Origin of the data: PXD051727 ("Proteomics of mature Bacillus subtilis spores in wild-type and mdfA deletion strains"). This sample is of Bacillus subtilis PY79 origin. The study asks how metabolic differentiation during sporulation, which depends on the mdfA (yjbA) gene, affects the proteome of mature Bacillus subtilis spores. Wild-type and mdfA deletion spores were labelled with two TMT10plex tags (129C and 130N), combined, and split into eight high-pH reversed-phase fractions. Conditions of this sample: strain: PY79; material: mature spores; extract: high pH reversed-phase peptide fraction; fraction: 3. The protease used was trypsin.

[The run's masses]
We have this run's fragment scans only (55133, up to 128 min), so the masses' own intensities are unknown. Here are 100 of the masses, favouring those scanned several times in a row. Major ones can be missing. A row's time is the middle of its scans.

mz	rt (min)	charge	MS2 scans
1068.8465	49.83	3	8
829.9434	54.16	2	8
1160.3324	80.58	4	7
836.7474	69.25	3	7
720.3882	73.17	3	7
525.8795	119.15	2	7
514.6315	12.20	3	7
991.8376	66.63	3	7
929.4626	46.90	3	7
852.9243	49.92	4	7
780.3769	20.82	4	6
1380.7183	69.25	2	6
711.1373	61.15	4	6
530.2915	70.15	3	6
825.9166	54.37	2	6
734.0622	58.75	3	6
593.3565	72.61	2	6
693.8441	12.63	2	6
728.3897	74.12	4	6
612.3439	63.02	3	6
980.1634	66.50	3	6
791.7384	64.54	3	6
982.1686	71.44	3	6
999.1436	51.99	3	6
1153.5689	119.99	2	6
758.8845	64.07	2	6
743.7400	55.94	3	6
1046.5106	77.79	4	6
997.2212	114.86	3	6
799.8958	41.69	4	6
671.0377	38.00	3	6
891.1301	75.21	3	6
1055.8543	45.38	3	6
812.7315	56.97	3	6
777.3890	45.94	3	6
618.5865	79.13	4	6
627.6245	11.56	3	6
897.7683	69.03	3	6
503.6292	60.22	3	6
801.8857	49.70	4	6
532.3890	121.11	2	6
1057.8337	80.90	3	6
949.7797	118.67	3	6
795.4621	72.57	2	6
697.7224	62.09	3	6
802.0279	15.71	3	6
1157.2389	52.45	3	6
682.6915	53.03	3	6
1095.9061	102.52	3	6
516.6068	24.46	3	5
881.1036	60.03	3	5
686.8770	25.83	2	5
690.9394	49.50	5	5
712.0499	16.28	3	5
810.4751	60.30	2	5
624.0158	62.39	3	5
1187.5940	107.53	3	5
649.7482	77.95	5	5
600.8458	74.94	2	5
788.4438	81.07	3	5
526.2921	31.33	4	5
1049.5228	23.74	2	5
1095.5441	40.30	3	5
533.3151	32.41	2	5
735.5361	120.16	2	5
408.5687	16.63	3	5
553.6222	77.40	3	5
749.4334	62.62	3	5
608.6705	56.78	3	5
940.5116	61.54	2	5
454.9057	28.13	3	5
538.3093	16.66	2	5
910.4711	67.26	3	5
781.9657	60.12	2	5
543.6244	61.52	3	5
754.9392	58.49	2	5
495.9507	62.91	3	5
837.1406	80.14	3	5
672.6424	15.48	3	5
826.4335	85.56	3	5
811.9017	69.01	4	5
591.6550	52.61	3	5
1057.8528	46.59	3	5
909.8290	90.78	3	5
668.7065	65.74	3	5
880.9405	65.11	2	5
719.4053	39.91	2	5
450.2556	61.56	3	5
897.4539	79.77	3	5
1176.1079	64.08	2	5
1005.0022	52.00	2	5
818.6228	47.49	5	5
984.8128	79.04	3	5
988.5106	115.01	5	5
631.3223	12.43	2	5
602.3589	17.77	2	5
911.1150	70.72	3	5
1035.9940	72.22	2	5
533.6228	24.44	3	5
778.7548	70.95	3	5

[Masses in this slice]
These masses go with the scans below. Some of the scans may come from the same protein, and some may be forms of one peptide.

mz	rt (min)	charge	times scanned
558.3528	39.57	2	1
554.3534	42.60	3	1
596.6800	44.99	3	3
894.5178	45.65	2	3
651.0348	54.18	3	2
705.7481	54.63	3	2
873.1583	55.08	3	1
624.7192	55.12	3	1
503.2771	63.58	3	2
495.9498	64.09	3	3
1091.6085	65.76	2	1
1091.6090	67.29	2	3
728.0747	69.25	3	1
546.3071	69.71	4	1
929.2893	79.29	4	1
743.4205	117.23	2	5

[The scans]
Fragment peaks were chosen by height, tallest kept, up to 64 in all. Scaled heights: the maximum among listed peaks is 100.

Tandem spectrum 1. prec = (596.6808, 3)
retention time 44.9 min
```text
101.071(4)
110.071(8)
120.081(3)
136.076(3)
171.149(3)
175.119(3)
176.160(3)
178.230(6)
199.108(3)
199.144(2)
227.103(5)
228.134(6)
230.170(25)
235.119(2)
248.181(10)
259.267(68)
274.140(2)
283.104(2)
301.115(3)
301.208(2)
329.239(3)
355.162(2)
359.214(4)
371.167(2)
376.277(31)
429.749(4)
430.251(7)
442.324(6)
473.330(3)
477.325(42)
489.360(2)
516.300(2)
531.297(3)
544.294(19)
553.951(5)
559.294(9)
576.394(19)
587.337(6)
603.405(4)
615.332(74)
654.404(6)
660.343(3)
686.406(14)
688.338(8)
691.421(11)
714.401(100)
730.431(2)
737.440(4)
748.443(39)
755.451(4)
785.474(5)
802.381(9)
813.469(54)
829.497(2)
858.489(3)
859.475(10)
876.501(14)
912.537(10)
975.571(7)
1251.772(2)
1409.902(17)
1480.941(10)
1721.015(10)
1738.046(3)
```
Call: [+229.1629]-AGGEAVVVQGDVTK[+229.1629]
Certainty: very strong
Protein: Glucose 1-dehydrogenase (gdh, P12310)
Assignments:
```text
101.071(4) [immonium Q]
110.071(8) [n/a]
120.081(3) [n/a]
136.076(3) [n/a]
171.149(3) [internal VV-CO]
175.119(3) [n/a]
176.160(3) [n/a]
178.230(6) [n/a]
199.108(3) [n/a]
199.144(2) [internal VV]
227.103(5) [n/a]
228.134(6) [internal VQ]
230.170(25) [tag ion]
235.119(2) [n/a]
248.181(10) [n/a]
259.267(68) [n/a]
274.140(2) [n/a]
283.104(2) [n/a]
301.115(3) [internal QGD]
301.208(2) [b1]
329.239(3) [n/a]
355.162(2) [n/a]
359.214(4) [n/a]
371.167(2) [n/a]
376.277(31) [y1]
429.749(4) [y6-H2O^2]
430.251(7) [n/a]
442.324(6) [n/a]
473.330(3) [n/a]
477.325(42) [y2]
489.360(2) [n/a]
516.300(2) [a4]
531.297(3) [n/a]
544.294(19) [b4]
553.951(5) [n/a]
559.294(9) [n/a]
576.394(19) [y3]
587.337(6) [a5]
603.405(4) [n/a]
615.332(74) [b5]
654.404(6) [n/a]
660.343(3) [n/a]
686.406(14) [a6]
688.338(8) [n/a]
691.421(11) [y4]
714.401(100) [b6]
730.431(2) [y5-H2O]
737.440(4) [n/a]
748.443(39) [y5]
755.451(4) [n/a]
785.474(5) [a7]
802.381(9) [n/a]
813.469(54) [b7]
829.497(2) [n/a]
858.489(3) [y6-H2O]
859.475(10) [y6-NH3]
876.501(14) [y6]
912.537(10) [b8]
975.571(7) [y7]
1251.772(2) [n/a]
1409.902(17) [n/a]
1480.941(10) [n/a]
1721.015(10) [n/a]
1738.046(3) [n/a]
```

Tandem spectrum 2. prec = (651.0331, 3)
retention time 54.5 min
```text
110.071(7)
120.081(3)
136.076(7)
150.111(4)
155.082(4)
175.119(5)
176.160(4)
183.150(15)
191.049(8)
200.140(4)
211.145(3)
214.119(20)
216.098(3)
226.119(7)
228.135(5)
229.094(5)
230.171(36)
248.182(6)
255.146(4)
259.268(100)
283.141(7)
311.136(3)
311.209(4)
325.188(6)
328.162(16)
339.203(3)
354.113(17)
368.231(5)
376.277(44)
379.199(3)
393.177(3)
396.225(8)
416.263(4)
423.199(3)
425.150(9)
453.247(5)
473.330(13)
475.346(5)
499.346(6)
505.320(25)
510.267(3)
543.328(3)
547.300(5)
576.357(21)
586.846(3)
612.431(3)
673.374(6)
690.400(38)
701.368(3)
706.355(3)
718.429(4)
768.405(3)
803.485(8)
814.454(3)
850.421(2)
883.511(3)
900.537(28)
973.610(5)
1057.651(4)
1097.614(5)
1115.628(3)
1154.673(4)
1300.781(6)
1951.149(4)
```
Call: VNNIGPGAINTPINAEK[+229.1629]
Certainty: very strong
Protein: Glucose 1-dehydrogenase (gdh, P12310)
Assignments:
```text
110.071(7) [n/a]
120.081(3) [n/a]
136.076(7) [n/a]
150.111(4) [n/a]
155.082(4) [n/a]
175.119(5) [n/a]
176.160(4) [n/a]
183.150(15) [n/a]
191.049(8) [n/a]
200.140(4) [n/a]
211.145(3) [n/a]
214.119(20) [b2]
216.098(3) [n/a]
226.119(7) [internal PGA]
228.135(5) [n/a]
229.094(5) [n/a]
230.171(36) [tag ion]
248.182(6) [n/a]
255.146(4) [n/a]
259.268(100) [n/a]
283.141(7) [internal GPGA]
311.136(3) [b3-NH3]
311.209(4) [n/a]
325.188(6) [internal PIN]
328.162(16) [b3]
339.203(3) [internal PGAI]
354.113(17) [n/a]
368.231(5) [n/a]
376.277(44) [y1]
379.199(3) [n/a]
393.177(3) [n/a]
396.225(8) [internal PINA]
416.263(4) [n/a]
423.199(3) [n/a]
425.150(9) [n/a]
453.247(5) [internal PGAIN]
473.330(13) [n/a]
475.346(5) [n/a]
499.346(6) [n/a]
505.320(25) [y2]
510.267(3) [n/a]
543.328(3) [n/a]
547.300(5) [n/a]
576.357(21) [y3]
586.846(3) [n/a]
612.431(3) [n/a]
673.374(6) [y4-NH3]
690.400(38) [y4]
701.368(3) [n/a]
706.355(3) [b8-NH3]
718.429(4) [n/a]
768.405(3) [n/a]
803.485(8) [y5]
814.454(3) [n/a]
850.421(2) [n/a]
883.511(3) [y6-NH3]
900.537(28) [y6]
973.610(5) [n/a]
1057.651(4) [n/a]
1097.614(5) [y8-H2O]
1115.628(3) [y8]
1154.673(4) [n/a]
1300.781(6) [n/a]
1951.149(4) [n/a]
```

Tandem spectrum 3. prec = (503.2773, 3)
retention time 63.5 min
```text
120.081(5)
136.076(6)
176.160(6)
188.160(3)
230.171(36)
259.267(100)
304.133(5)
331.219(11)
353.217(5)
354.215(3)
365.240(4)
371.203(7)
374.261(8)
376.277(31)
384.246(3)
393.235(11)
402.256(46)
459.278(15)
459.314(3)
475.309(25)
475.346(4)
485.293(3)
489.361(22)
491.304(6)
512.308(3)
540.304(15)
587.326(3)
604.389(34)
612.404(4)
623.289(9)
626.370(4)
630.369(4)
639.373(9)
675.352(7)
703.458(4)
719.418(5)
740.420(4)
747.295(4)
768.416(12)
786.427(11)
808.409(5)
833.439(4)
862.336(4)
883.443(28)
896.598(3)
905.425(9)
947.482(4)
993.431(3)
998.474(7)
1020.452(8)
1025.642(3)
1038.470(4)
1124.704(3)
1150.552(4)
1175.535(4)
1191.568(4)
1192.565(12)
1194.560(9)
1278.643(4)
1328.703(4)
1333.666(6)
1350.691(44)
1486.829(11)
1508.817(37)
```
Call: [+229.1629]-YFVENDIK[+229.1629] plus a sodium ion in place of a proton (+21.982 Da), site not determined
Certainty: strong
Protein: Glucose 1-dehydrogenase (gdh, P12310)
Assignments:
```text
120.081(5) [immonium F]
136.076(6) [immonium Y]
176.160(6) [n/a]
188.160(3) [n/a]
230.171(36) [tag ion]
259.267(100) [n/a]
304.133(5) [n/a]
331.219(11) [n/a]
353.217(5) [n/a]
354.215(3) [n/a]
365.240(4) [a1]
371.203(7) [n/a]
374.261(8) [n/a]
376.277(31) [y1]
384.246(3) [n/a]
393.235(11) [b1]
402.256(46) [n/a]
459.278(15) [n/a]
459.314(3) [n/a]
475.309(25) [n/a]
475.346(4) [n/a]
485.293(3) [n/a]
489.361(22) [y2]
491.304(6) [n/a]
512.308(3) [a2]
540.304(15) [b2]
587.326(3) [n/a]
604.389(34) [n/a]
612.404(4) [n/a]
623.289(9) [n/a]
626.370(4) [y3]
630.369(4) [n/a]
639.373(9) [b3]
675.352(7) [n/a]
703.458(4) [n/a]
719.418(5) [n/a]
740.420(4) [y4]
747.295(4) [n/a]
768.416(12) [b4]
786.427(11) [n/a]
808.409(5) [n/a]
833.439(4) [n/a]
862.336(4) [n/a]
883.443(28) [n/a]
896.598(3) [n/a]
905.425(9) [n/a]
947.482(4) [n/a]
993.431(3) [n/a]
998.474(7) [n/a]
1020.452(8) [n/a]
1025.642(3) [n/a]
1038.470(4) [n/a]
1124.704(3) [n/a]
1150.552(4) [n/a]
1175.535(4) [n/a]
1191.568(4) [n/a]
1192.565(12) [n/a]
1194.560(9) [n/a]
1278.643(4) [n/a]
1328.703(4) [n/a]
1333.666(6) [n/a]
1350.691(44) [n/a]
1486.829(11) [n/a]
1508.817(37) [n/a]
```

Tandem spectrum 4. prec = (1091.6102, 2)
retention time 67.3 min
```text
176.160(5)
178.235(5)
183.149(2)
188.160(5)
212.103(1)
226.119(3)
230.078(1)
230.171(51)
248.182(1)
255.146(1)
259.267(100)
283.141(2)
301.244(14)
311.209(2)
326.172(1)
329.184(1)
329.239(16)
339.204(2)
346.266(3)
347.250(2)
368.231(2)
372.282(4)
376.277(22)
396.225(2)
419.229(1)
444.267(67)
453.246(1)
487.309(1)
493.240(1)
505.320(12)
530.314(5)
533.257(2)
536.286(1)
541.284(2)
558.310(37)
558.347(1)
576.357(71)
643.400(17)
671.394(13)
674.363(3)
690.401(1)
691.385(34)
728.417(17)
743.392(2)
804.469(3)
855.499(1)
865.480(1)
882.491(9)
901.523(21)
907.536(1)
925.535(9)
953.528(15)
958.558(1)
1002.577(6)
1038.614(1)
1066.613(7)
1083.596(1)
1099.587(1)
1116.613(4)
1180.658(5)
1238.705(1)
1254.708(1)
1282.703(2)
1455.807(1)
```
Relative to scan 2, this peptide measures about 231.13 Da heavier. Shared peaks include scan 2's y1, y2 and y3.
Call: [+229.1629]-VN[+0.9840]NIGPGAINTPIN[+0.9840]AEK[+229.1629]
Certainty: strong
Protein: Glucose 1-dehydrogenase (gdh, P12310)
Assignments:
```text
176.160(5) [n/a]
178.235(5) [n/a]
183.149(2) [n/a]
188.160(5) [n/a]
212.103(1) [internal GPG]
226.119(3) [internal PGA]
230.078(1) [internal N[+0.9840]N]
230.171(51) [tag ion]
248.182(1) [n/a]
255.146(1) [n/a]
259.267(100) [n/a]
283.141(2) [internal GPGA]
301.244(14) [a1]
311.209(2) [n/a]
326.172(1) [internal PIN[+0.9840]]
329.184(1) [internal INT]
329.239(16) [b1]
339.204(2) [internal PGAI]
346.266(3) [n/a]
347.250(2) [n/a]
368.231(2) [n/a]
372.282(4) [n/a]
376.277(22) [y1]
396.225(2) [n/a]
419.229(1) [n/a]
444.267(67) [b2]
453.246(1) [internal PGAIN]
487.309(1) [y2-H2O]
493.240(1) [n/a]
505.320(12) [y2]
530.314(5) [a3]
533.257(2) [n/a]
536.286(1) [n/a]
541.284(2) [b3-NH3]
558.310(37) [b3]
558.347(1) [y3-H2O]
576.357(71) [y3]
643.400(17) [a4]
671.394(13) [b4]
674.363(3) [y4-NH3]
690.401(1) [n/a]
691.385(34) [y4]
728.417(17) [b5]
743.392(2) [n/a]
804.469(3) [y5]
855.499(1) [n/a]
865.480(1) [n/a]
882.491(9) [b7]
901.523(21) [y6]
907.536(1) [n/a]
925.535(9) [a8]
953.528(15) [b8]
958.558(1) [n/a]
1002.577(6) [y7]
1038.614(1) [a9]
1066.613(7) [b9]
1083.596(1) [n/a]
1099.587(1) [y8-NH3]
1116.613(4) [y8]
1180.658(5) [b10]
1238.705(1) [n/a]
1254.708(1) [n/a]
1282.703(2) [n/a]
1455.807(1) [n/a]
```

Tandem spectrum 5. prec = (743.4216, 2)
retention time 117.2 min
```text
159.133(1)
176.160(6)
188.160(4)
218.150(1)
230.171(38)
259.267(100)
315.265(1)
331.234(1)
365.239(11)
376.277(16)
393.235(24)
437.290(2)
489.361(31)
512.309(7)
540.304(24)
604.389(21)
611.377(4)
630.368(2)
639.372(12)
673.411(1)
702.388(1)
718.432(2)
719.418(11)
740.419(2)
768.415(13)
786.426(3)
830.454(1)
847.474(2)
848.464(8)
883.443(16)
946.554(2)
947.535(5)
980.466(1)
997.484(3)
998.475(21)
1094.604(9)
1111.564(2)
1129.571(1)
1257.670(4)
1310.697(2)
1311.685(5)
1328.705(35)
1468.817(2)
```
Compared with scan 3, the neutral mass is about 21.98 Da lighter. Shared peaks include scan 3's b1, b2, b3, b4, y1 and y2. Shifted by that mass: that scan's y3 to 604.389, y4 to 718.432.
Call: [+229.1629]-YFVENDIK[+229.1629]
Certainty: very strong
Protein: Glucose 1-dehydrogenase (gdh, P12310)
Assignments:
```text
159.133(1) [n/a]
176.160(6) [n/a]
188.160(4) [n/a]
218.150(1) [n/a]
230.171(38) [tag ion]
259.267(100) [n/a]
315.265(1) [n/a]
331.234(1) [n/a]
365.239(11) [a1]
376.277(16) [y1]
393.235(24) [b1]
437.290(2) [n/a]
489.361(31) [y2]
512.309(7) [a2]
540.304(24) [b2]
604.389(21) [y3]
611.377(4) [a3]
630.368(2) [n/a]
639.372(12) [b3]
673.411(1) [n/a]
702.388(1) [n/a]
718.432(2) [y4]
719.418(11) [n/a]
740.419(2) [a4]
768.415(13) [b4]
786.426(3) [n/a]
830.454(1) [y5-NH3]
847.474(2) [y5]
848.464(8) [n/a]
883.443(16) [n/a]
946.554(2) [n/a]
947.535(5) [n/a]
980.466(1) [b6-NH3]
997.484(3) [b6]
998.475(21) [n/a]
1094.604(9) [n/a]
1111.564(2) [n/a]
1129.571(1) [n/a]
1257.670(4) [n/a]
1310.697(2) [n/a]
1311.685(5) [n/a]
1328.705(35) [n/a]
1468.817(2) [n/a]
```

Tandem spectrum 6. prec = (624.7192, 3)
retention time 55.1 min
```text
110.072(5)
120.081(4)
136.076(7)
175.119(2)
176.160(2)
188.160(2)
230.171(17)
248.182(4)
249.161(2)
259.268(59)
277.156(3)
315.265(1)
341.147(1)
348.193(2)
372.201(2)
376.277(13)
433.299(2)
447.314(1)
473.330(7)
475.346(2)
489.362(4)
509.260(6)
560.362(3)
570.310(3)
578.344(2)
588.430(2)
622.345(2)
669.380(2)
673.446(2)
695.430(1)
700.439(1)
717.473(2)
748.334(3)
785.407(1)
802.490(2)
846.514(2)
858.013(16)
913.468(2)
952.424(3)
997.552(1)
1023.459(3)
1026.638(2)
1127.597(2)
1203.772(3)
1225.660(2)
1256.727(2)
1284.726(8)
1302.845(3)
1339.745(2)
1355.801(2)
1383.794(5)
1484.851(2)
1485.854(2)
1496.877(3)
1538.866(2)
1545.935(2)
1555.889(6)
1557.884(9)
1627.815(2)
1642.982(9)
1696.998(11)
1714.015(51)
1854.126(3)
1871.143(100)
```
Call: [+229.1629]-PNEVK[+229.1629]EEVIK[+229.1629]
Certainty: strong
Protein: Glucose 1-dehydrogenase (gdh, P12310)
Assignments:
```text
110.072(5) [n/a]
120.081(4) [n/a]
136.076(7) [n/a]
175.119(2) [n/a]
176.160(2) [n/a]
188.160(2) [n/a]
230.171(17) [tag ion]
248.182(4) [n/a]
249.161(2) [n/a]
259.268(59) [n/a]
277.156(3) [n/a]
315.265(1) [n/a]
341.147(1) [n/a]
348.193(2) [n/a]
372.201(2) [n/a]
376.277(13) [y1]
433.299(2) [n/a]
447.314(1) [n/a]
473.330(7) [n/a]
475.346(2) [n/a]
489.362(4) [y2]
509.260(6) [n/a]
560.362(3) [n/a]
570.310(3) [b3]
578.344(2) [b6^2]
588.430(2) [y3]
622.345(2) [n/a]
669.380(2) [b4]
673.446(2) [n/a]
695.430(1) [n/a]
700.439(1) [n/a]
717.473(2) [y4]
748.334(3) [n/a]
785.407(1) [n/a]
802.490(2) [n/a]
846.514(2) [y5]
858.013(16) [n/a]
913.468(2) [n/a]
952.424(3) [n/a]
997.552(1) [n/a]
1023.459(3) [n/a]
1026.638(2) [b5]
1127.597(2) [n/a]
1203.772(3) [y6]
1225.660(2) [n/a]
1256.727(2) [a7]
1284.726(8) [b7]
1302.845(3) [y7]
1339.745(2) [n/a]
1355.801(2) [a8]
1383.794(5) [b8]
1484.851(2) [n/a]
1485.854(2) [n/a]
1496.877(3) [b9]
1538.866(2) [n/a]
1545.935(2) [y9]
1555.889(6) [n/a]
1557.884(9) [n/a]
1627.815(2) [n/a]
1642.982(9) [n/a]
1696.998(11) [n/a]
1714.015(51) [n/a]
1854.126(3) [n/a]
1871.143(100) [n/a]
```

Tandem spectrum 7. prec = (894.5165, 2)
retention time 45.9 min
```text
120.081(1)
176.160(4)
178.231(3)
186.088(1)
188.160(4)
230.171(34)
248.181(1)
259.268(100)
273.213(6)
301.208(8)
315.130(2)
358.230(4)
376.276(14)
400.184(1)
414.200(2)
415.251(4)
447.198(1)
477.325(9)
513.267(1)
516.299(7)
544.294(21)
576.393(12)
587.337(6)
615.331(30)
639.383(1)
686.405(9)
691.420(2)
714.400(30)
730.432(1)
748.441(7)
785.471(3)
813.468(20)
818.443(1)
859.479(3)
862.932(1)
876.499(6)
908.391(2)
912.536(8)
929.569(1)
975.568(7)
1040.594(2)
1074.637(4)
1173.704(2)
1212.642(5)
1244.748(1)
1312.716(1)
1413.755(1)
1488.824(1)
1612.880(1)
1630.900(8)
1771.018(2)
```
The same neutral mass as scan 1, in a different charge state. Recurring here: scan 1's b8, y1, y2, y3, y4, y5, y6 and y7.
Call: [+229.1629]-AGGEAVVVQGDVTK[+229.1629]
Certainty: very strong
Protein: Glucose 1-dehydrogenase (gdh, P12310)
Assignments:
```text
120.081(1) [n/a]
176.160(4) [n/a]
178.231(3) [n/a]
186.088(1) [internal QG]
188.160(4) [n/a]
230.171(34) [tag ion]
248.181(1) [n/a]
259.268(100) [n/a]
273.213(6) [a1]
301.208(8) [b1]
315.130(2) [internal GGEA]
358.230(4) [b2]
376.276(14) [y1]
400.184(1) [internal VQGD]
414.200(2) [n/a]
415.251(4) [b3]
447.198(1) [n/a]
477.325(9) [y2]
513.267(1) [n/a]
516.299(7) [a4]
544.294(21) [b4]
576.393(12) [y3]
587.337(6) [a5]
615.331(30) [b5]
639.383(1) [n/a]
686.405(9) [a6]
691.420(2) [y4]
714.400(30) [b6]
730.432(1) [y5-H2O]
748.441(7) [y5]
785.471(3) [a7]
813.468(20) [b7]
818.443(1) [n/a]
859.479(3) [y6-NH3]
862.932(1) [n/a]
876.499(6) [y6]
908.391(2) [n/a]
912.536(8) [b8]
929.569(1) [n/a]
975.568(7) [y7]
1040.594(2) [b9]
1074.637(4) [y8]
1173.704(2) [y9]
1212.642(5) [b11]
1244.748(1) [y10]
1312.716(1) [n/a]
1413.755(1) [n/a]
1488.824(1) [n/a]
1612.880(1) [n/a]
1630.900(8) [n/a]
1771.018(2) [n/a]
```

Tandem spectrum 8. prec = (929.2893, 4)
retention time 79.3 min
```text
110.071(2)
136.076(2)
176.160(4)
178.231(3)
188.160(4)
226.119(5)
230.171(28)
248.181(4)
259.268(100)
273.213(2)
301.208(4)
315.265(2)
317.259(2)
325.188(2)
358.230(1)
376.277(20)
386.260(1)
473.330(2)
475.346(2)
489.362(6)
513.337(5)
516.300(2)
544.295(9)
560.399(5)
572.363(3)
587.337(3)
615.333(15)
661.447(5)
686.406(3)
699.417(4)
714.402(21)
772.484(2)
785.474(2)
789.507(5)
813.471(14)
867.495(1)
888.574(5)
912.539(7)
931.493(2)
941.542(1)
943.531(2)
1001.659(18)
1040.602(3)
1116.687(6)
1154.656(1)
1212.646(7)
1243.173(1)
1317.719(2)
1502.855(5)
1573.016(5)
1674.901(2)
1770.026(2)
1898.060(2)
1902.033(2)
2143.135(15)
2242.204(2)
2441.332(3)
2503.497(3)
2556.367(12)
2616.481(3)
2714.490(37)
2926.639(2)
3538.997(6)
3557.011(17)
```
Against scan 1, this peptide measures about 1926.11 Da heavier. The peaks in common include scan 1's b1, b4, b5, b6, b7, b8 and y1.
Call: [+229.1629]-AGGEAVVVQGDVTK[+229.1629]EEDVK[+229.1629]NIVQTAIK[+229.1629]
Certainty: very strong
Protein: Glucose 1-dehydrogenase (gdh, P12310)
Assignments:
```text
110.071(2) [n/a]
136.076(2) [n/a]
176.160(4) [n/a]
178.231(3) [n/a]
188.160(4) [n/a]
226.119(5) [n/a]
230.171(28) [tag ion]
248.181(4) [n/a]
259.268(100) [n/a]
273.213(2) [a1]
301.208(4) [b1]
315.265(2) [n/a]
317.259(2) [n/a]
325.188(2) [n/a]
358.230(1) [b2]
376.277(20) [y1]
386.260(1) [n/a]
473.330(2) [n/a]
475.346(2) [n/a]
489.362(6) [y2]
513.337(5) [n/a]
516.300(2) [a4]
544.295(9) [b4]
560.399(5) [y3]
572.363(3) [internal DVK[+229.1629]]
587.337(3) [a5]
615.333(15) [b5]
661.447(5) [y4]
686.406(3) [a6]
699.417(4) [n/a]
714.402(21) [b6]
772.484(2) [y5-NH3]
785.474(2) [a7]
789.507(5) [y5]
813.471(14) [b7]
867.495(1) [n/a]
888.574(5) [y6]
912.539(7) [b8]
931.493(2) [n/a]
941.542(1) [n/a]
943.531(2) [n/a]
1001.659(18) [y7]
1040.602(3) [b9]
1116.687(6) [n/a]
1154.656(1) [n/a]
1212.646(7) [b11]
1243.173(1) [n/a]
1317.719(2) [n/a]
1502.855(5) [n/a]
1573.016(5) [n/a]
1674.901(2) [n/a]
1770.026(2) [b14]
1898.060(2) [n/a]
1902.033(2) [n/a]
2143.135(15) [b17]
2242.204(2) [b18]
2441.332(3) [n/a]
2503.497(3) [n/a]
2556.367(12) [n/a]
2616.481(3) [n/a]
2714.490(37) [n/a]
2926.639(2) [n/a]
3538.997(6) [n/a]
3557.011(17) [n/a]
```

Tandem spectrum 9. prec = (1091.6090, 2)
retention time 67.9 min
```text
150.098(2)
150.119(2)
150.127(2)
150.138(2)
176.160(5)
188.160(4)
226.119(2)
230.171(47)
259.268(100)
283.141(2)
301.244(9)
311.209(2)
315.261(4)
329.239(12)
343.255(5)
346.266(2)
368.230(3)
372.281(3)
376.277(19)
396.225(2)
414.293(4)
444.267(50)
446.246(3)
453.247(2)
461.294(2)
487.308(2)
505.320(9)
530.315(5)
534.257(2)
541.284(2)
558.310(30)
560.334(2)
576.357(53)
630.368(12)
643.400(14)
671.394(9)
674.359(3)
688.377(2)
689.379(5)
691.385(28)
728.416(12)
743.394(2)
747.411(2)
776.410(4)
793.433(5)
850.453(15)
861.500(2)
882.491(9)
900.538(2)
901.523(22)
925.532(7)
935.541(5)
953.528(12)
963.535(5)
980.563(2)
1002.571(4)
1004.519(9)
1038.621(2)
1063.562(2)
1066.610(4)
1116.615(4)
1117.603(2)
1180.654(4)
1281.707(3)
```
The same precursor as scan 4. Shared peaks include scan 4's b10, y1, y2, y3, y4, y6, y7 and y8.
Call: [+229.1629]-VN[+0.9840]NIGPGAINTPIN[+0.9840]AEK[+229.1629]
Certainty: very strong
Protein: Glucose 1-dehydrogenase (gdh, P12310)
Assignments:
```text
150.098(2) [n/a]
150.119(2) [n/a]
150.127(2) [n/a]
150.138(2) [n/a]
176.160(5) [n/a]
188.160(4) [n/a]
226.119(2) [internal PGA]
230.171(47) [tag ion]
259.268(100) [n/a]
283.141(2) [internal GPGA]
301.244(9) [a1]
311.209(2) [n/a]
315.261(4) [n/a]
329.239(12) [b1]
343.255(5) [n/a]
346.266(2) [n/a]
368.230(3) [n/a]
372.281(3) [n/a]
376.277(19) [y1]
396.225(2) [n/a]
414.293(4) [n/a]
444.267(50) [b2]
446.246(3) [n/a]
453.247(2) [internal PGAIN]
461.294(2) [n/a]
487.308(2) [y2-H2O]
505.320(9) [y2]
530.315(5) [a3]
534.257(2) [n/a]
541.284(2) [b3-NH3]
558.310(30) [b3]
560.334(2) [n/a]
576.357(53) [y3]
630.368(12) [n/a]
643.400(14) [a4]
671.394(9) [b4]
674.359(3) [y4-NH3]
688.377(2) [n/a]
689.379(5) [n/a]
691.385(28) [y4]
728.416(12) [b5]
743.394(2) [n/a]
747.411(2) [y13-H2O^2]
776.410(4) [n/a]
793.433(5) [n/a]
850.453(15) [n/a]
861.500(2) [n/a]
882.491(9) [b7]
900.538(2) [n/a]
901.523(22) [y6]
925.532(7) [a8]
935.541(5) [n/a]
953.528(12) [b8]
963.535(5) [n/a]
980.563(2) [n/a]
1002.571(4) [y7]
1004.519(9) [n/a]
1038.621(2) [a9]
1063.562(2) [n/a]
1066.610(4) [b9]
1116.615(4) [y8]
1117.603(2) [n/a]
1180.654(4) [b10]
1281.707(3) [b11]
```

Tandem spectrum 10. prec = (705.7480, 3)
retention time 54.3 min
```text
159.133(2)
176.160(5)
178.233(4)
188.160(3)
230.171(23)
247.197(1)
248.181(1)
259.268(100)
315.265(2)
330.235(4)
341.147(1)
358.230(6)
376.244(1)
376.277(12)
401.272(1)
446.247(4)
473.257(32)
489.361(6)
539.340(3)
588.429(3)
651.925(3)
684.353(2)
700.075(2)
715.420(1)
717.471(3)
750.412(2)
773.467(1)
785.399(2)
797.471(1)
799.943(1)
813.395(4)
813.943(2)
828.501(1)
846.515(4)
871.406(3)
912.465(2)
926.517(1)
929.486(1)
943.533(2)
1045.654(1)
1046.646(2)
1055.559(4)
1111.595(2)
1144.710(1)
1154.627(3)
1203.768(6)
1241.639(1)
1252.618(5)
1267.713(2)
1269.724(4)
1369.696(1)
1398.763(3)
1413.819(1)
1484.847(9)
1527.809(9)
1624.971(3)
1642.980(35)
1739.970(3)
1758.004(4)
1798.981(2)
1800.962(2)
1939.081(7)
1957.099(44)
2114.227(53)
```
Relative to scan 6, the neutral mass is about 243.09 Da heavier. Shared peaks include that scan's y1, y2, y3, y4, y5 and y6. Moved by the same mass: scan 6's b3 to 813.395 (b5 here), b4 to 912.465 (b6 here), b5 to 1269.724 (b7 here), b7 to 1527.809 (b9 here), b9 to 1739.970 (b11 here).
Call: [+229.1629]-QDPNEVK[+229.1629]EEVIK[+229.1629]
Certainty: very strong
Protein: Glucose 1-dehydrogenase (gdh, P12310)
Assignments:
```text
159.133(2) [n/a]
176.160(5) [n/a]
178.233(4) [n/a]
188.160(3) [n/a]
230.171(23) [tag ion]
247.197(1) [n/a]
248.181(1) [n/a]
259.268(100) [n/a]
315.265(2) [n/a]
330.235(4) [a1]
341.147(1) [internal PNE]
358.230(6) [b1]
376.244(1) [n/a]
376.277(12) [y1]
401.272(1) [n/a]
446.247(4) [n/a]
473.257(32) [b2]
489.361(6) [y2]
539.340(3) [n/a]
588.429(3) [y3]
651.925(3) [y7^2]
684.353(2) [b4]
700.075(2) [p-NH3^3]
715.420(1) [internal EVK[+229.1629]E]
717.471(3) [y4]
750.412(2) [n/a]
773.467(1) [y9^2]
785.399(2) [a5]
797.471(1) [internal PNEVK[+229.1629]]
799.943(1) [n/a]
813.395(4) [b5]
813.943(2) [b10^2]
828.501(1) [y5-H2O]
846.515(4) [y5]
871.406(3) [n/a]
912.465(2) [b6]
926.517(1) [internal PNEVK[+229.1629]E]
929.486(1) [n/a]
943.533(2) [n/a]
1045.654(1) [n/a]
1046.646(2) [n/a]
1055.559(4) [n/a]
1111.595(2) [n/a]
1144.710(1) [n/a]
1154.627(3) [n/a]
1203.768(6) [y6]
1241.639(1) [n/a]
1252.618(5) [n/a]
1267.713(2) [n/a]
1269.724(4) [b7]
1369.696(1) [n/a]
1398.763(3) [b8]
1413.819(1) [n/a]
1484.847(9) [n/a]
1527.809(9) [b9]
1624.971(3) [y10-H2O]
1642.980(35) [y10]
1739.970(3) [b11]
1758.004(4) [y11]
1798.981(2) [n/a]
1800.962(2) [n/a]
1939.081(7) [n/a]
1957.099(44) [n/a]
2114.227(53) [n/a]
```

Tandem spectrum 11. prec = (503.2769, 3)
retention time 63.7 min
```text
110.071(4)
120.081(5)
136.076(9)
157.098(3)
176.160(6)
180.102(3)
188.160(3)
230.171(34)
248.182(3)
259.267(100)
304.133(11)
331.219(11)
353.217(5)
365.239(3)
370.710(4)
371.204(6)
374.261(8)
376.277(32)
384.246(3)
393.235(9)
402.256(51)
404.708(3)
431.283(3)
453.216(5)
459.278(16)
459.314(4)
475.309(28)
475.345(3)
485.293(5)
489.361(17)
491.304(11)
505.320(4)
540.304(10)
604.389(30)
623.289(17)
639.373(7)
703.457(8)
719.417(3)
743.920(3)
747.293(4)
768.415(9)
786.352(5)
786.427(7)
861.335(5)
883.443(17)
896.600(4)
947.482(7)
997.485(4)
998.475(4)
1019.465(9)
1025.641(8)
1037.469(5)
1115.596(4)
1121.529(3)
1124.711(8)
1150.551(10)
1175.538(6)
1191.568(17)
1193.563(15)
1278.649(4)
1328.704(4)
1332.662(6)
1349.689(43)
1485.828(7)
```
The same precursor as scan 3 and at about the same time. Recurring here: scan 3's b1, b2, b3, b4, y1 and y2.
Call: [+229.1629]-YFVENDIK[+229.1629] and a sodium ion in place of a proton (+21.982 Da), position not fixed by the fragments
Certainty: strong
Protein: Glucose 1-dehydrogenase (gdh, P12310)
Assignments:
```text
110.071(4) [n/a]
120.081(5) [immonium F]
136.076(9) [immonium Y]
157.098(3) [n/a]
176.160(6) [n/a]
180.102(3) [n/a]
188.160(3) [n/a]
230.171(34) [tag ion]
248.182(3) [n/a]
259.267(100) [n/a]
304.133(11) [n/a]
331.219(11) [n/a]
353.217(5) [n/a]
365.239(3) [a1]
370.710(4) [y4^2]
371.204(6) [n/a]
374.261(8) [n/a]
376.277(32) [y1]
384.246(3) [n/a]
393.235(9) [b1]
402.256(51) [n/a]
404.708(3) [n/a]
431.283(3) [n/a]
453.216(5) [n/a]
459.278(16) [n/a]
459.314(4) [n/a]
475.309(28) [n/a]
475.345(3) [n/a]
485.293(5) [n/a]
489.361(17) [y2]
491.304(11) [n/a]
505.320(4) [n/a]
540.304(10) [b2]
604.389(30) [n/a]
623.289(17) [n/a]
639.373(7) [b3]
703.457(8) [n/a]
719.417(3) [n/a]
743.920(3) [n/a]
747.293(4) [n/a]
768.415(9) [b4]
786.352(5) [n/a]
786.427(7) [n/a]
861.335(5) [n/a]
883.443(17) [n/a]
896.600(4) [n/a]
947.482(7) [n/a]
997.485(4) [n/a]
998.475(4) [n/a]
1019.465(9) [b6]
1025.641(8) [n/a]
1037.469(5) [n/a]
1115.596(4) [y7]
1121.529(3) [n/a]
1124.711(8) [n/a]
1150.551(10) [n/a]
1175.538(6) [n/a]
1191.568(17) [n/a]
1193.563(15) [n/a]
1278.649(4) [n/a]
1328.704(4) [n/a]
1332.662(6) [n/a]
1349.689(43) [n/a]
1485.828(7) [n/a]
```

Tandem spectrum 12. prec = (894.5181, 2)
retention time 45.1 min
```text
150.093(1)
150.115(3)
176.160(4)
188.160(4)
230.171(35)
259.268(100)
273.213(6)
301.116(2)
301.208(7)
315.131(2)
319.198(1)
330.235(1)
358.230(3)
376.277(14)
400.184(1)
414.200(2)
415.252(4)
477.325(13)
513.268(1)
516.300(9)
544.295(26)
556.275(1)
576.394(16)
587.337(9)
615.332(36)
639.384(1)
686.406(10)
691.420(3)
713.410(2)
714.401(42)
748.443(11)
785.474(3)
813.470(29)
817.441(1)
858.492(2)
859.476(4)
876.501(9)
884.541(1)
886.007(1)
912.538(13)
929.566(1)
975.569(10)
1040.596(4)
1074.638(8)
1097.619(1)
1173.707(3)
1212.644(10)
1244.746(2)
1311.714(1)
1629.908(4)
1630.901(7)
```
The same neutral mass as scan 1, at another charge and at about the same time. The peaks in common include that scan's b8, y1, y2, y3, y4, y5, y6 and y7.
Call: [+229.1629]-AGGEAVVVQGDVTK[+229.1629]
Certainty: very strong
Protein: Glucose 1-dehydrogenase (gdh, P12310)
Assignments:
```text
150.093(1) [n/a]
150.115(3) [n/a]
176.160(4) [n/a]
188.160(4) [n/a]
230.171(35) [tag ion]
259.268(100) [n/a]
273.213(6) [a1]
301.116(2) [internal QGD]
301.208(7) [b1]
315.131(2) [internal GGEA]
319.198(1) [n/a]
330.235(1) [a2]
358.230(3) [b2]
376.277(14) [y1]
400.184(1) [internal VQGD]
414.200(2) [n/a]
415.252(4) [b3]
477.325(13) [y2]
513.268(1) [n/a]
516.300(9) [a4]
544.295(26) [b4]
556.275(1) [n/a]
576.394(16) [y3]
587.337(9) [a5]
615.332(36) [b5]
639.384(1) [n/a]
686.406(10) [a6]
691.420(3) [y4]
713.410(2) [n/a]
714.401(42) [b6]
748.443(11) [y5]
785.474(3) [a7]
813.470(29) [b7]
817.441(1) [n/a]
858.492(2) [y6-H2O]
859.476(4) [y6-NH3]
876.501(9) [y6]
884.541(1) [a8]
886.007(1) [p-NH3^2]
912.538(13) [b8]
929.566(1) [n/a]
975.569(10) [y7]
1040.596(4) [b9]
1074.638(8) [y8]
1097.619(1) [b10]
1173.707(3) [y9]
1212.644(10) [b11]
1244.746(2) [y10]
1311.714(1) [b12]
1629.908(4) [n/a]
1630.901(7) [n/a]
```

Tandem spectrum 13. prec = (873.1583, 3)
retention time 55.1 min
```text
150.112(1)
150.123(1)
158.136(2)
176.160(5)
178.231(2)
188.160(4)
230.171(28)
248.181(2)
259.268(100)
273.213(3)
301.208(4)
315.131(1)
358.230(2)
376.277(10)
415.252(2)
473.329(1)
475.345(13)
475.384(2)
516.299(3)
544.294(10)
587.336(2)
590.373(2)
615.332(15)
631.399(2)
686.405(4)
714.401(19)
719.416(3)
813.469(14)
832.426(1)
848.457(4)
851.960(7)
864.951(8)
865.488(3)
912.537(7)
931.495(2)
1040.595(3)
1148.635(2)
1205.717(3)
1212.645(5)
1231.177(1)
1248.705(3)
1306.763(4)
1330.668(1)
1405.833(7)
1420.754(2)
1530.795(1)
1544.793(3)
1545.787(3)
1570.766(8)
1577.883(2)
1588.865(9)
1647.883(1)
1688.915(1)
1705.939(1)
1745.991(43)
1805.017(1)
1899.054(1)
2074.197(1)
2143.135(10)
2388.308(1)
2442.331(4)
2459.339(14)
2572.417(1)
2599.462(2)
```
Relative to scan 12, this peptide measures about 829.43 Da heavier. Shared peaks include scan 12's b4, b5, b6, b7, b8, b9, b11 and y1. Moved by the same mass: scan 12's y2 to 1306.763 (y7 here), y3 to 1405.833 (y8 here), y5 to 1577.883 (y10 here), y6 to 1705.939 (y11 here), y7 to 1805.017 (y12 here).
Call: [+229.1629]-AGGEAVVVQGDVTK[+229.1629]EEDVK[+229.1629]
Certainty: very strong
Protein: Glucose 1-dehydrogenase (gdh, P12310)
Assignments:
```text
150.112(1) [n/a]
150.123(1) [n/a]
158.136(2) [n/a]
176.160(5) [n/a]
178.231(2) [n/a]
188.160(4) [n/a]
230.171(28) [tag ion]
248.181(2) [n/a]
259.268(100) [n/a]
273.213(3) [a1]
301.208(4) [b1]
315.131(1) [internal GGEA]
358.230(2) [b2]
376.277(10) [y1]
415.252(2) [b3]
473.329(1) [n/a]
475.345(13) [y2]
475.384(2) [n/a]
516.299(3) [a4]
544.294(10) [b4]
587.336(2) [a5]
590.373(2) [y3]
615.332(15) [b5]
631.399(2) [n/a]
686.405(4) [a6]
714.401(19) [b6]
719.416(3) [y4]
813.469(14) [b7]
832.426(1) [n/a]
848.457(4) [y5]
851.960(7) [n/a]
864.951(8) [n/a]
865.488(3) [n/a]
912.537(7) [b8]
931.495(2) [n/a]
1040.595(3) [b9]
1148.635(2) [n/a]
1205.717(3) [y6]
1212.645(5) [b11]
1231.177(1) [n/a]
1248.705(3) [n/a]
1306.763(4) [y7]
1330.668(1) [n/a]
1405.833(7) [y8]
1420.754(2) [n/a]
1530.795(1) [n/a]
1544.793(3) [n/a]
1545.787(3) [n/a]
1570.766(8) [n/a]
1577.883(2) [y10]
1588.865(9) [n/a]
1647.883(1) [n/a]
1688.915(1) [y11-NH3]
1705.939(1) [y11]
1745.991(43) [n/a]
1805.017(1) [y12]
1899.054(1) [b15]
2074.197(1) [y15]
2143.135(10) [b17]
2388.308(1) [n/a]
2442.331(4) [n/a]
2459.339(14) [n/a]
2572.417(1) [n/a]
2599.462(2) [n/a]
```

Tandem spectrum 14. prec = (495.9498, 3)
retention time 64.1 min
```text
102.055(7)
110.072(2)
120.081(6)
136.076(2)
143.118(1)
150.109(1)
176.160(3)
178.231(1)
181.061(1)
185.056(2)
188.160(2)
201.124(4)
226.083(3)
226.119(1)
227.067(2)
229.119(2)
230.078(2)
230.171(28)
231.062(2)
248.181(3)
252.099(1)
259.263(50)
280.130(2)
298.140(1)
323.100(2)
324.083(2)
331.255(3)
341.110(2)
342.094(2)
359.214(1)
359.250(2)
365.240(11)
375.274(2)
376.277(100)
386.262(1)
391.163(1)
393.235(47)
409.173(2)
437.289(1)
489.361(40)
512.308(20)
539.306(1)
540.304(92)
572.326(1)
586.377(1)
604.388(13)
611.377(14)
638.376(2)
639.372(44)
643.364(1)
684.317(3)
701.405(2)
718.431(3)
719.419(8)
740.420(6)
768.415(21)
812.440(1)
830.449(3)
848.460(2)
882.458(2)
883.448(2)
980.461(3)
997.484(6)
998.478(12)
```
The same neutral mass as scan 5, at another charge, but 53 min earlier. Recurring here: that scan's b2, b3, b4, b6, y1, y2, y3 and y4.
Call: [+229.1629]-YFVENDIK[+229.1629]
Certainty: very strong
Protein: Glucose 1-dehydrogenase (gdh, P12310)
Assignments:
```text
102.055(7) [immonium E]
110.072(2) [n/a]
120.081(6) [immonium F]
136.076(2) [immonium Y]
143.118(1) [n/a]
150.109(1) [n/a]
176.160(3) [n/a]
178.231(1) [n/a]
181.061(1) [n/a]
185.056(2) [n/a]
188.160(2) [n/a]
201.124(4) [internal VE-CO]
226.083(3) [n/a]
226.119(1) [n/a]
227.067(2) [n/a]
229.119(2) [internal VE]
230.078(2) [internal ND]
230.171(28) [tag ion]
231.062(2) [n/a]
248.181(3) [n/a]
252.099(1) [n/a]
259.263(50) [n/a]
280.130(2) [n/a]
298.140(1) [n/a]
323.100(2) [n/a]
324.083(2) [n/a]
331.255(3) [n/a]
341.110(2) [n/a]
342.094(2) [n/a]
359.214(1) [n/a]
359.250(2) [y1-NH3]
365.240(11) [a1]
375.274(2) [n/a]
376.277(100) [y1]
386.262(1) [n/a]
391.163(1) [n/a]
393.235(47) [b1]
409.173(2) [n/a]
437.289(1) [n/a]
489.361(40) [y2]
512.308(20) [a2]
539.306(1) [n/a]
540.304(92) [b2]
572.326(1) [n/a]
586.377(1) [y3-H2O]
604.388(13) [y3]
611.377(14) [a3]
638.376(2) [n/a]
639.372(44) [b3]
643.364(1) [n/a]
684.317(3) [n/a]
701.405(2) [y4-NH3]
718.431(3) [y4]
719.419(8) [n/a]
740.420(6) [a4]
768.415(21) [b4]
812.440(1) [n/a]
830.449(3) [y5-NH3]
848.460(2) [n/a]
882.458(2) [b5]
883.448(2) [n/a]
980.461(3) [b6-NH3]
997.484(6) [b6]
998.478(12) [n/a]
```

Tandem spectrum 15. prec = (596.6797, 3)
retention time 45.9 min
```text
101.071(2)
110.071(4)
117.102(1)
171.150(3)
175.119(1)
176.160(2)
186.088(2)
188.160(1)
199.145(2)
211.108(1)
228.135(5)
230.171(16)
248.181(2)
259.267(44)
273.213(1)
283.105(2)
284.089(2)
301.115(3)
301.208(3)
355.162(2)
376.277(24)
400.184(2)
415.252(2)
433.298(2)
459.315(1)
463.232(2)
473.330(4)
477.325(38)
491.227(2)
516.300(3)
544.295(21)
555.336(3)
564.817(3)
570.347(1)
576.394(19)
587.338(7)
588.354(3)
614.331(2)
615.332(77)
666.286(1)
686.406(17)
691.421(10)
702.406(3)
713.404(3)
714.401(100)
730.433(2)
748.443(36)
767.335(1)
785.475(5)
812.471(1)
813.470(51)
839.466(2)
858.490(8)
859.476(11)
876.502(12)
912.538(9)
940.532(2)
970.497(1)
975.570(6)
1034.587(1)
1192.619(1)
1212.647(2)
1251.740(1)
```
The same neutral mass as scan 7, at another charge and at about the same time. Recurring here: that scan's b11, y1, y2, y3, y4, y5, y6 and y7.
Call: [+229.1629]-AGGEAVVVQGDVTK[+229.1629]
Certainty: very strong
Protein: Glucose 1-dehydrogenase (gdh, P12310)
Assignments:
```text
101.071(2) [immonium Q]
110.071(4) [n/a]
117.102(1) [n/a]
171.150(3) [internal VV-CO]
175.119(1) [n/a]
176.160(2) [n/a]
186.088(2) [internal QG]
188.160(1) [n/a]
199.145(2) [internal VV]
211.108(1) [n/a]
228.135(5) [internal VQ]
230.171(16) [tag ion]
248.181(2) [n/a]
259.267(44) [n/a]
273.213(1) [a1]
283.105(2) [n/a]
284.089(2) [n/a]
301.115(3) [internal QGD]
301.208(3) [b1]
355.162(2) [n/a]
376.277(24) [y1]
400.184(2) [internal VQGD]
415.252(2) [b3]
433.298(2) [n/a]
459.315(1) [y2-H2O]
463.232(2) [n/a]
473.330(4) [n/a]
477.325(38) [y2]
491.227(2) [n/a]
516.300(3) [a4]
544.295(21) [b4]
555.336(3) [n/a]
564.817(3) [n/a]
570.347(1) [n/a]
576.394(19) [y3]
587.338(7) [a5]
588.354(3) [n/a]
614.331(2) [n/a]
615.332(77) [b5]
666.286(1) [n/a]
686.406(17) [a6]
691.421(10) [y4]
702.406(3) [n/a]
713.404(3) [n/a]
714.401(100) [b6]
730.433(2) [y5-H2O]
748.443(36) [y5]
767.335(1) [n/a]
785.475(5) [a7]
812.471(1) [n/a]
813.470(51) [b7]
839.466(2) [n/a]
858.490(8) [y6-H2O]
859.476(11) [y6-NH3]
876.502(12) [y6]
912.538(9) [b8]
940.532(2) [n/a]
970.497(1) [n/a]
975.570(6) [y7]
1034.587(1) [n/a]
1192.619(1) [n/a]
1212.647(2) [b11]
1251.740(1) [n/a]
```

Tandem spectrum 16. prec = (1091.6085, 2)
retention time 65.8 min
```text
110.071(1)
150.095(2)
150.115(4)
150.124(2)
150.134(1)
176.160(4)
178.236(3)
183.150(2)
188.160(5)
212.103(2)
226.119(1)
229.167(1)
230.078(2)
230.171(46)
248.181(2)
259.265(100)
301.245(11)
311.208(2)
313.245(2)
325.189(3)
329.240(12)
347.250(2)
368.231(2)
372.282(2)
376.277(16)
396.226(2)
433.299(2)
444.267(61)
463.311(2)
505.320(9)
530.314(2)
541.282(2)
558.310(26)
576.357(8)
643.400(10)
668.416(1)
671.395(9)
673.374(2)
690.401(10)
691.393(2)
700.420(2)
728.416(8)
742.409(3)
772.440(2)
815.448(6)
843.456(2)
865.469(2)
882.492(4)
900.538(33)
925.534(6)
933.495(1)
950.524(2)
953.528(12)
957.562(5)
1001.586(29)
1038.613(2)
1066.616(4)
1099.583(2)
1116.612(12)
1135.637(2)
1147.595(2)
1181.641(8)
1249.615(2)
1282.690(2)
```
The same precursor as scan 9, but 2 min earlier. A modification may sit on another residue here, which would move the fragments between the two sites. Shared peaks include that scan's b5, b7, b8, b9, y1, y2, y3 and y8.
Call: [+229.1629]-VN[+0.9840]NIGPGAIN[+0.9840]TPINAEK[+229.1629]
Certainty: very strong
Protein: Glucose 1-dehydrogenase (gdh, P12310)
Assignments:
```text
110.071(1) [n/a]
150.095(2) [n/a]
150.115(4) [n/a]
150.124(2) [n/a]
150.134(1) [n/a]
176.160(4) [n/a]
178.236(3) [n/a]
183.150(2) [n/a]
188.160(5) [n/a]
212.103(2) [internal GPG]
226.119(1) [internal PGA]
229.167(1) [n/a]
230.078(2) [internal N[+0.9840]N]
230.171(46) [tag ion]
248.181(2) [n/a]
259.265(100) [n/a]
301.245(11) [a1]
311.208(2) [n/a]
313.245(2) [n/a]
325.189(3) [internal PIN]
329.240(12) [b1]
347.250(2) [n/a]
368.231(2) [n/a]
372.282(2) [n/a]
376.277(16) [y1]
396.226(2) [internal PINA]
433.299(2) [n/a]
444.267(61) [b2]
463.311(2) [n/a]
505.320(9) [y2]
530.314(2) [a3]
541.282(2) [b3-NH3]
558.310(26) [b3]
576.357(8) [y3]
643.400(10) [a4]
668.416(1) [n/a]
671.395(9) [b4]
673.374(2) [y4-NH3]
690.401(10) [y4]
691.393(2) [n/a]
700.420(2) [a5]
728.416(8) [b5]
742.409(3) [n/a]
772.440(2) [n/a]
815.448(6) [n/a]
843.456(2) [n/a]
865.469(2) [b7-NH3]
882.492(4) [b7]
900.538(33) [y6]
925.534(6) [a8]
933.495(1) [n/a]
950.524(2) [n/a]
953.528(12) [b8]
957.562(5) [n/a]
1001.586(29) [y7]
1038.613(2) [a9]
1066.616(4) [b9]
1099.583(2) [y8-NH3]
1116.612(12) [y8]
1135.637(2) [n/a]
1147.595(2) [n/a]
1181.641(8) [b10]
1249.615(2) [n/a]
1282.690(2) [b11]
```

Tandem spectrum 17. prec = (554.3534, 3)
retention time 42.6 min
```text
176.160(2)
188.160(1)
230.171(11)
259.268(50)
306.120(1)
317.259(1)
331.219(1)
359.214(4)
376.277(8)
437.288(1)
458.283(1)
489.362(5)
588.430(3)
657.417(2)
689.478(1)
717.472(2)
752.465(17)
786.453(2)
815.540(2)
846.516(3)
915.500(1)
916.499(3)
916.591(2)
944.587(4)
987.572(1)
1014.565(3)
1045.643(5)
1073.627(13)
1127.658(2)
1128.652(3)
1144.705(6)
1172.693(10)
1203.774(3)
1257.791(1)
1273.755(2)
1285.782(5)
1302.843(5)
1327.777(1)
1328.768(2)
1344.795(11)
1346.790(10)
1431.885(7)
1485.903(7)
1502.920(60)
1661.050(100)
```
Against scan 6, the neutral mass is about 211.10 Da lighter. The peaks in common include that scan's y1, y2, y3, y4, y5, y6 and y7. Moved by the same mass: that scan's b3 to 359.214 (b1 here), b4 to 458.283 (b2 here), b5 to 815.540 (b3 here), b7 to 1073.627 (b5 here), b8 to 1172.693 (b6 here).
Call: [+229.1629]-EVK[+229.1629]EEVIK[+229.1629]
Certainty: very strong
Protein: Glucose 1-dehydrogenase (gdh, P12310)
Assignments:
```text
176.160(2) [n/a]
188.160(1) [n/a]
230.171(11) [tag ion]
259.268(50) [n/a]
306.120(1) [n/a]
317.259(1) [n/a]
331.219(1) [a1]
359.214(4) [b1]
376.277(8) [y1]
437.288(1) [n/a]
458.283(1) [b2]
489.362(5) [y2]
588.430(3) [y3]
657.417(2) [n/a]
689.478(1) [n/a]
717.472(2) [y4]
752.465(17) [n/a]
786.453(2) [n/a]
815.540(2) [b3]
846.516(3) [y5]
915.500(1) [n/a]
916.499(3) [n/a]
916.591(2) [a4]
944.587(4) [b4]
987.572(1) [n/a]
1014.565(3) [n/a]
1045.643(5) [n/a]
1073.627(13) [b5]
1127.658(2) [n/a]
1128.652(3) [n/a]
1144.705(6) [a6]
1172.693(10) [b6]
1203.774(3) [y6]
1257.791(1) [a7]
1273.755(2) [n/a]
1285.782(5) [b7]
1302.843(5) [y7]
1327.777(1) [n/a]
1328.768(2) [n/a]
1344.795(11) [n/a]
1346.790(10) [n/a]
1431.885(7) [n/a]
1485.903(7) [n/a]
1502.920(60) [n/a]
1661.050(100) [p]
```

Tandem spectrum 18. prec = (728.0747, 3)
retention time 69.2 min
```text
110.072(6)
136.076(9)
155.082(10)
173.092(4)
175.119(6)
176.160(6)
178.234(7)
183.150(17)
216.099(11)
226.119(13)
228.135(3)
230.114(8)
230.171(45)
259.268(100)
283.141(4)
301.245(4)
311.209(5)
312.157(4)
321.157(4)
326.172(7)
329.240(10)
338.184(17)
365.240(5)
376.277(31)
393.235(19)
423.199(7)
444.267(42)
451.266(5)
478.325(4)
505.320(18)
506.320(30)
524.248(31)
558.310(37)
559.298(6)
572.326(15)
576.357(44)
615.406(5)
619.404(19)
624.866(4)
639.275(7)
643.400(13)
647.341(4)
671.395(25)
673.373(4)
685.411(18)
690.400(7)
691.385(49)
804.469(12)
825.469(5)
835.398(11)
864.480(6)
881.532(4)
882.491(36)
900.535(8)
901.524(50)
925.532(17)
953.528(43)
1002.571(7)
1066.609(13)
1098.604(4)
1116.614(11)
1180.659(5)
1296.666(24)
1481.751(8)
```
The same neutral mass as scan 16, at another charge, but 3 min later. A modification may sit on another residue here, which would move the fragments between the two sites. Shared peaks include that scan's b4, b7, b8, b9, y1, y2, y3 and y8.
Call: [+229.1629]-VN[+0.9840]NIGPGAINTPIN[+0.9840]AEK[+229.1629]
Certainty: strong
Protein: Glucose 1-dehydrogenase (gdh, P12310)
Assignments:
```text
110.072(6) [n/a]
136.076(9) [n/a]
155.082(10) [internal GP]
173.092(4) [n/a]
175.119(6) [n/a]
176.160(6) [n/a]
178.234(7) [n/a]
183.150(17) [n/a]
216.099(11) [internal NT]
226.119(13) [internal PGA]
228.135(3) [internal NI]
230.114(8) [n/a]
230.171(45) [tag ion]
259.268(100) [n/a]
283.141(4) [internal GPGA]
301.245(4) [a1]
311.209(5) [n/a]
312.157(4) [n/a]
321.157(4) [n/a]
326.172(7) [internal PIN[+0.9840]]
329.240(10) [b1]
338.184(17) [n/a]
365.240(5) [n/a]
376.277(31) [y1]
393.235(19) [n/a]
423.199(7) [n/a]
444.267(42) [b2]
451.266(5) [y6^2]
478.325(4) [n/a]
505.320(18) [y2]
506.320(30) [n/a]
524.248(31) [n/a]
558.310(37) [b3]
559.298(6) [n/a]
572.326(15) [n/a]
576.357(44) [y3]
615.406(5) [n/a]
619.404(19) [n/a]
624.866(4) [n/a]
639.275(7) [n/a]
643.400(13) [a4]
647.341(4) [n/a]
671.395(25) [b4]
673.373(4) [y4-H2O]
685.411(18) [n/a]
690.400(7) [n/a]
691.385(49) [y4]
804.469(12) [y5]
825.469(5) [b6]
835.398(11) [n/a]
864.480(6) [b7-H2O]
881.532(4) [n/a]
882.491(36) [b7]
900.535(8) [n/a]
901.524(50) [y6]
925.532(17) [a8]
953.528(43) [b8]
1002.571(7) [y7]
1066.609(13) [b9]
1098.604(4) [y8-H2O]
1116.614(11) [y8]
1180.659(5) [b10]
1296.666(24) [n/a]
1481.751(8) [n/a]
```

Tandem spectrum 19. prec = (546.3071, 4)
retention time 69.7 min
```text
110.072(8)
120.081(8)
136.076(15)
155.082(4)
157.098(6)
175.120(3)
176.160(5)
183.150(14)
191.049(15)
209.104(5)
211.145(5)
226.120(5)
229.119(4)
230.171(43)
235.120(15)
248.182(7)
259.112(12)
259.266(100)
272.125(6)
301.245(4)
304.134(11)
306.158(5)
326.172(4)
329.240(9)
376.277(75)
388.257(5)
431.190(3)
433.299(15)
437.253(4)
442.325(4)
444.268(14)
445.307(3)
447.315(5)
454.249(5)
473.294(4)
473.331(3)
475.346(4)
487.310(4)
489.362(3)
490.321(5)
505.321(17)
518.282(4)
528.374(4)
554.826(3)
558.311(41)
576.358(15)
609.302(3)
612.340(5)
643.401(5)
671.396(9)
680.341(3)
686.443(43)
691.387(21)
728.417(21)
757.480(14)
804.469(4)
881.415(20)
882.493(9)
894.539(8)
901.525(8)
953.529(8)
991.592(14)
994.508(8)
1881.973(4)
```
Same neutral mass as scan 18, at another charge and at about the same time. Shared peaks include that scan's b7, b8, y1, y2, y3, y4, y5 and y6.
Call: [+229.1629]-VN[+0.9840]NIGPGAINTPIN[+0.9840]AEK[+229.1629]
Certainty: very strong
Protein: Glucose 1-dehydrogenase (gdh, P12310)
Assignments:
```text
110.072(8) [n/a]
120.081(8) [n/a]
136.076(15) [n/a]
155.082(4) [n/a]
157.098(6) [n/a]
175.120(3) [n/a]
176.160(5) [n/a]
183.150(14) [n/a]
191.049(15) [n/a]
209.104(5) [n/a]
211.145(5) [n/a]
226.120(5) [internal PGA]
229.119(4) [n/a]
230.171(43) [tag ion]
235.120(15) [n/a]
248.182(7) [n/a]
259.112(12) [n/a]
259.266(100) [n/a]
272.125(6) [n/a]
301.245(4) [a1]
304.134(11) [n/a]
306.158(5) [n/a]
326.172(4) [internal PIN[+0.9840]]
329.240(9) [b1]
376.277(75) [y1]
388.257(5) [n/a]
431.190(3) [n/a]
433.299(15) [n/a]
437.253(4) [n/a]
442.325(4) [n/a]
444.268(14) [b2]
445.307(3) [n/a]
447.315(5) [n/a]
454.249(5) [n/a]
473.294(4) [n/a]
473.331(3) [n/a]
475.346(4) [n/a]
487.310(4) [y2-H2O]
489.362(3) [n/a]
490.321(5) [n/a]
505.321(17) [y2]
518.282(4) [n/a]
528.374(4) [n/a]
554.826(3) [n/a]
558.311(41) [b3]
576.358(15) [y3]
609.302(3) [n/a]
612.340(5) [n/a]
643.401(5) [a4]
671.396(9) [b4]
680.341(3) [n/a]
686.443(43) [n/a]
691.387(21) [y4]
728.417(21) [b5]
757.480(14) [n/a]
804.469(4) [y5]
881.415(20) [n/a]
882.493(9) [b7]
894.539(8) [n/a]
901.525(8) [y6]
953.529(8) [b8]
991.592(14) [n/a]
994.508(8) [n/a]
1881.973(4) [n/a]
```

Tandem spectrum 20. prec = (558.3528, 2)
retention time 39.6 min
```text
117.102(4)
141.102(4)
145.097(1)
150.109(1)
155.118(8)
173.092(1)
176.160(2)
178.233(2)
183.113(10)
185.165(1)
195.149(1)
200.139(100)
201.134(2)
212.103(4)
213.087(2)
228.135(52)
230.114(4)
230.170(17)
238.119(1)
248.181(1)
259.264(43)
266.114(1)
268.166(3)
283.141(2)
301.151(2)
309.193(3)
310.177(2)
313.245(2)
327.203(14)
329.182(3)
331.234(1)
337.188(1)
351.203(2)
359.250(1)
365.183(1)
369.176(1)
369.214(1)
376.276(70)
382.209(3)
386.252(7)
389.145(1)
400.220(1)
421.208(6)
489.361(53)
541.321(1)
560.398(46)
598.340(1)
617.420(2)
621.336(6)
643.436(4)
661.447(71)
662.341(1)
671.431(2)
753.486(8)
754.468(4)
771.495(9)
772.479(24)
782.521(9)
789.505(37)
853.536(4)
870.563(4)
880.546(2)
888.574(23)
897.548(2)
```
Against scan 8, the neutral mass is about 2598.44 Da lighter. Recurring here: scan 8's y1, y2, y3, y4, y5 and y6.
Call: NIVQTAIK[+229.1629]
Certainty: very strong
Protein: Glucose 1-dehydrogenase (gdh, P12310)
Assignments:
```text
117.102(4) [n/a]
141.102(4) [n/a]
145.097(1) [internal TA-CO]
150.109(1) [n/a]
155.118(8) [n/a]
173.092(1) [internal TA]
176.160(2) [n/a]
178.233(2) [n/a]
183.113(10) [n/a]
185.165(1) [n/a]
195.149(1) [n/a]
200.139(100) [a2]
201.134(2) [n/a]
212.103(4) [internal QT-H2O]
213.087(2) [n/a]
228.135(52) [b2]
230.114(4) [internal QT]
230.170(17) [tag ion]
238.119(1) [n/a]
248.181(1) [n/a]
259.264(43) [n/a]
266.114(1) [n/a]
268.166(3) [n/a]
283.141(2) [internal QTA-H2O]
301.151(2) [internal QTA]
309.193(3) [b3-H2O]
310.177(2) [b3-NH3]
313.245(2) [n/a]
327.203(14) [b3]
329.182(3) [internal VQT]
331.234(1) [n/a]
337.188(1) [n/a]
351.203(2) [n/a]
359.250(1) [y1-NH3]
365.183(1) [n/a]
369.176(1) [n/a]
369.214(1) [n/a]
376.276(70) [y1]
382.209(3) [n/a]
386.252(7) [y5-H2O^2]
389.145(1) [n/a]
400.220(1) [internal VQTA]
421.208(6) [n/a]
489.361(53) [y2]
541.321(1) [n/a]
560.398(46) [y3]
598.340(1) [n/a]
617.420(2) [n/a]
621.336(6) [n/a]
643.436(4) [y4-H2O]
661.447(71) [y4]
662.341(1) [n/a]
671.431(2) [n/a]
753.486(8) [n/a]
754.468(4) [n/a]
771.495(9) [y5-H2O]
772.479(24) [y5-NH3]
782.521(9) [n/a]
789.505(37) [y5]
853.536(4) [n/a]
870.563(4) [y6-H2O]
880.546(2) [n/a]
888.574(23) [y6]
897.548(2) [n/a]
```

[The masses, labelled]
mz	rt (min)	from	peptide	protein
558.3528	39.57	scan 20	NIVQTAIK[+229.1629]	gdh
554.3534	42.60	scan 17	[+229.1629]-EVK[+229.1629]EEVIK[+229.1629]	gdh
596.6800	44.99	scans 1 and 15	[+229.1629]-AGGEAVVVQGDVTK[+229.1629]	gdh
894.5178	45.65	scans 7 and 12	[+229.1629]-AGGEAVVVQGDVTK[+229.1629]	gdh
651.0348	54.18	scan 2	VNNIGPGAINTPINAEK[+229.1629]	gdh
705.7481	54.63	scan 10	[+229.1629]-QDPNEVK[+229.1629]EEVIK[+229.1629]	gdh
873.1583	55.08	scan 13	[+229.1629]-AGGEAVVVQGDVTK[+229.1629]EEDVK[+229.1629]	gdh
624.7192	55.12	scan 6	[+229.1629]-PNEVK[+229.1629]EEVIK[+229.1629]	gdh
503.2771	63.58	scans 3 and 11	[+229.1629]-YFVENDIK[+229.1629] with a sodium ion in place of a proton (+21.982 Da) (unlocalised)	gdh
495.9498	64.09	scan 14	[+229.1629]-YFVENDIK[+229.1629]	gdh
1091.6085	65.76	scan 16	[+229.1629]-VN[+0.9840]NIGPGAIN[+0.9840]TPINAEK[+229.1629]	gdh
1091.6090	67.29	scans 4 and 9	[+229.1629]-VN[+0.9840]NIGPGAINTPIN[+0.9840]AEK[+229.1629]	gdh
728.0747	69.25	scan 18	[+229.1629]-VN[+0.9840]NIGPGAINTPIN[+0.9840]AEK[+229.1629]	gdh
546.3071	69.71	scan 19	[+229.1629]-VN[+0.9840]NIGPGAINTPIN[+0.9840]AEK[+229.1629]	gdh
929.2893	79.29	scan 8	[+229.1629]-AGGEAVVVQGDVTK[+229.1629]EEDVK[+229.1629]NIVQTAIK[+229.1629]	gdh
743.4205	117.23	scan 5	[+229.1629]-YFVENDIK[+229.1629]	gdh

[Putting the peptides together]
- Scans 1, 2, 3, 4, 5, 6, 7, 8, 9, 10, 11, 12, 13, 14, 15, 16, 17, 18, 19 and 20: 9 peptides of Glucose 1-dehydrogenase (gdh, P12310). These scans cover residues 43-81, 130-137 and 183-199 of its 261 residues.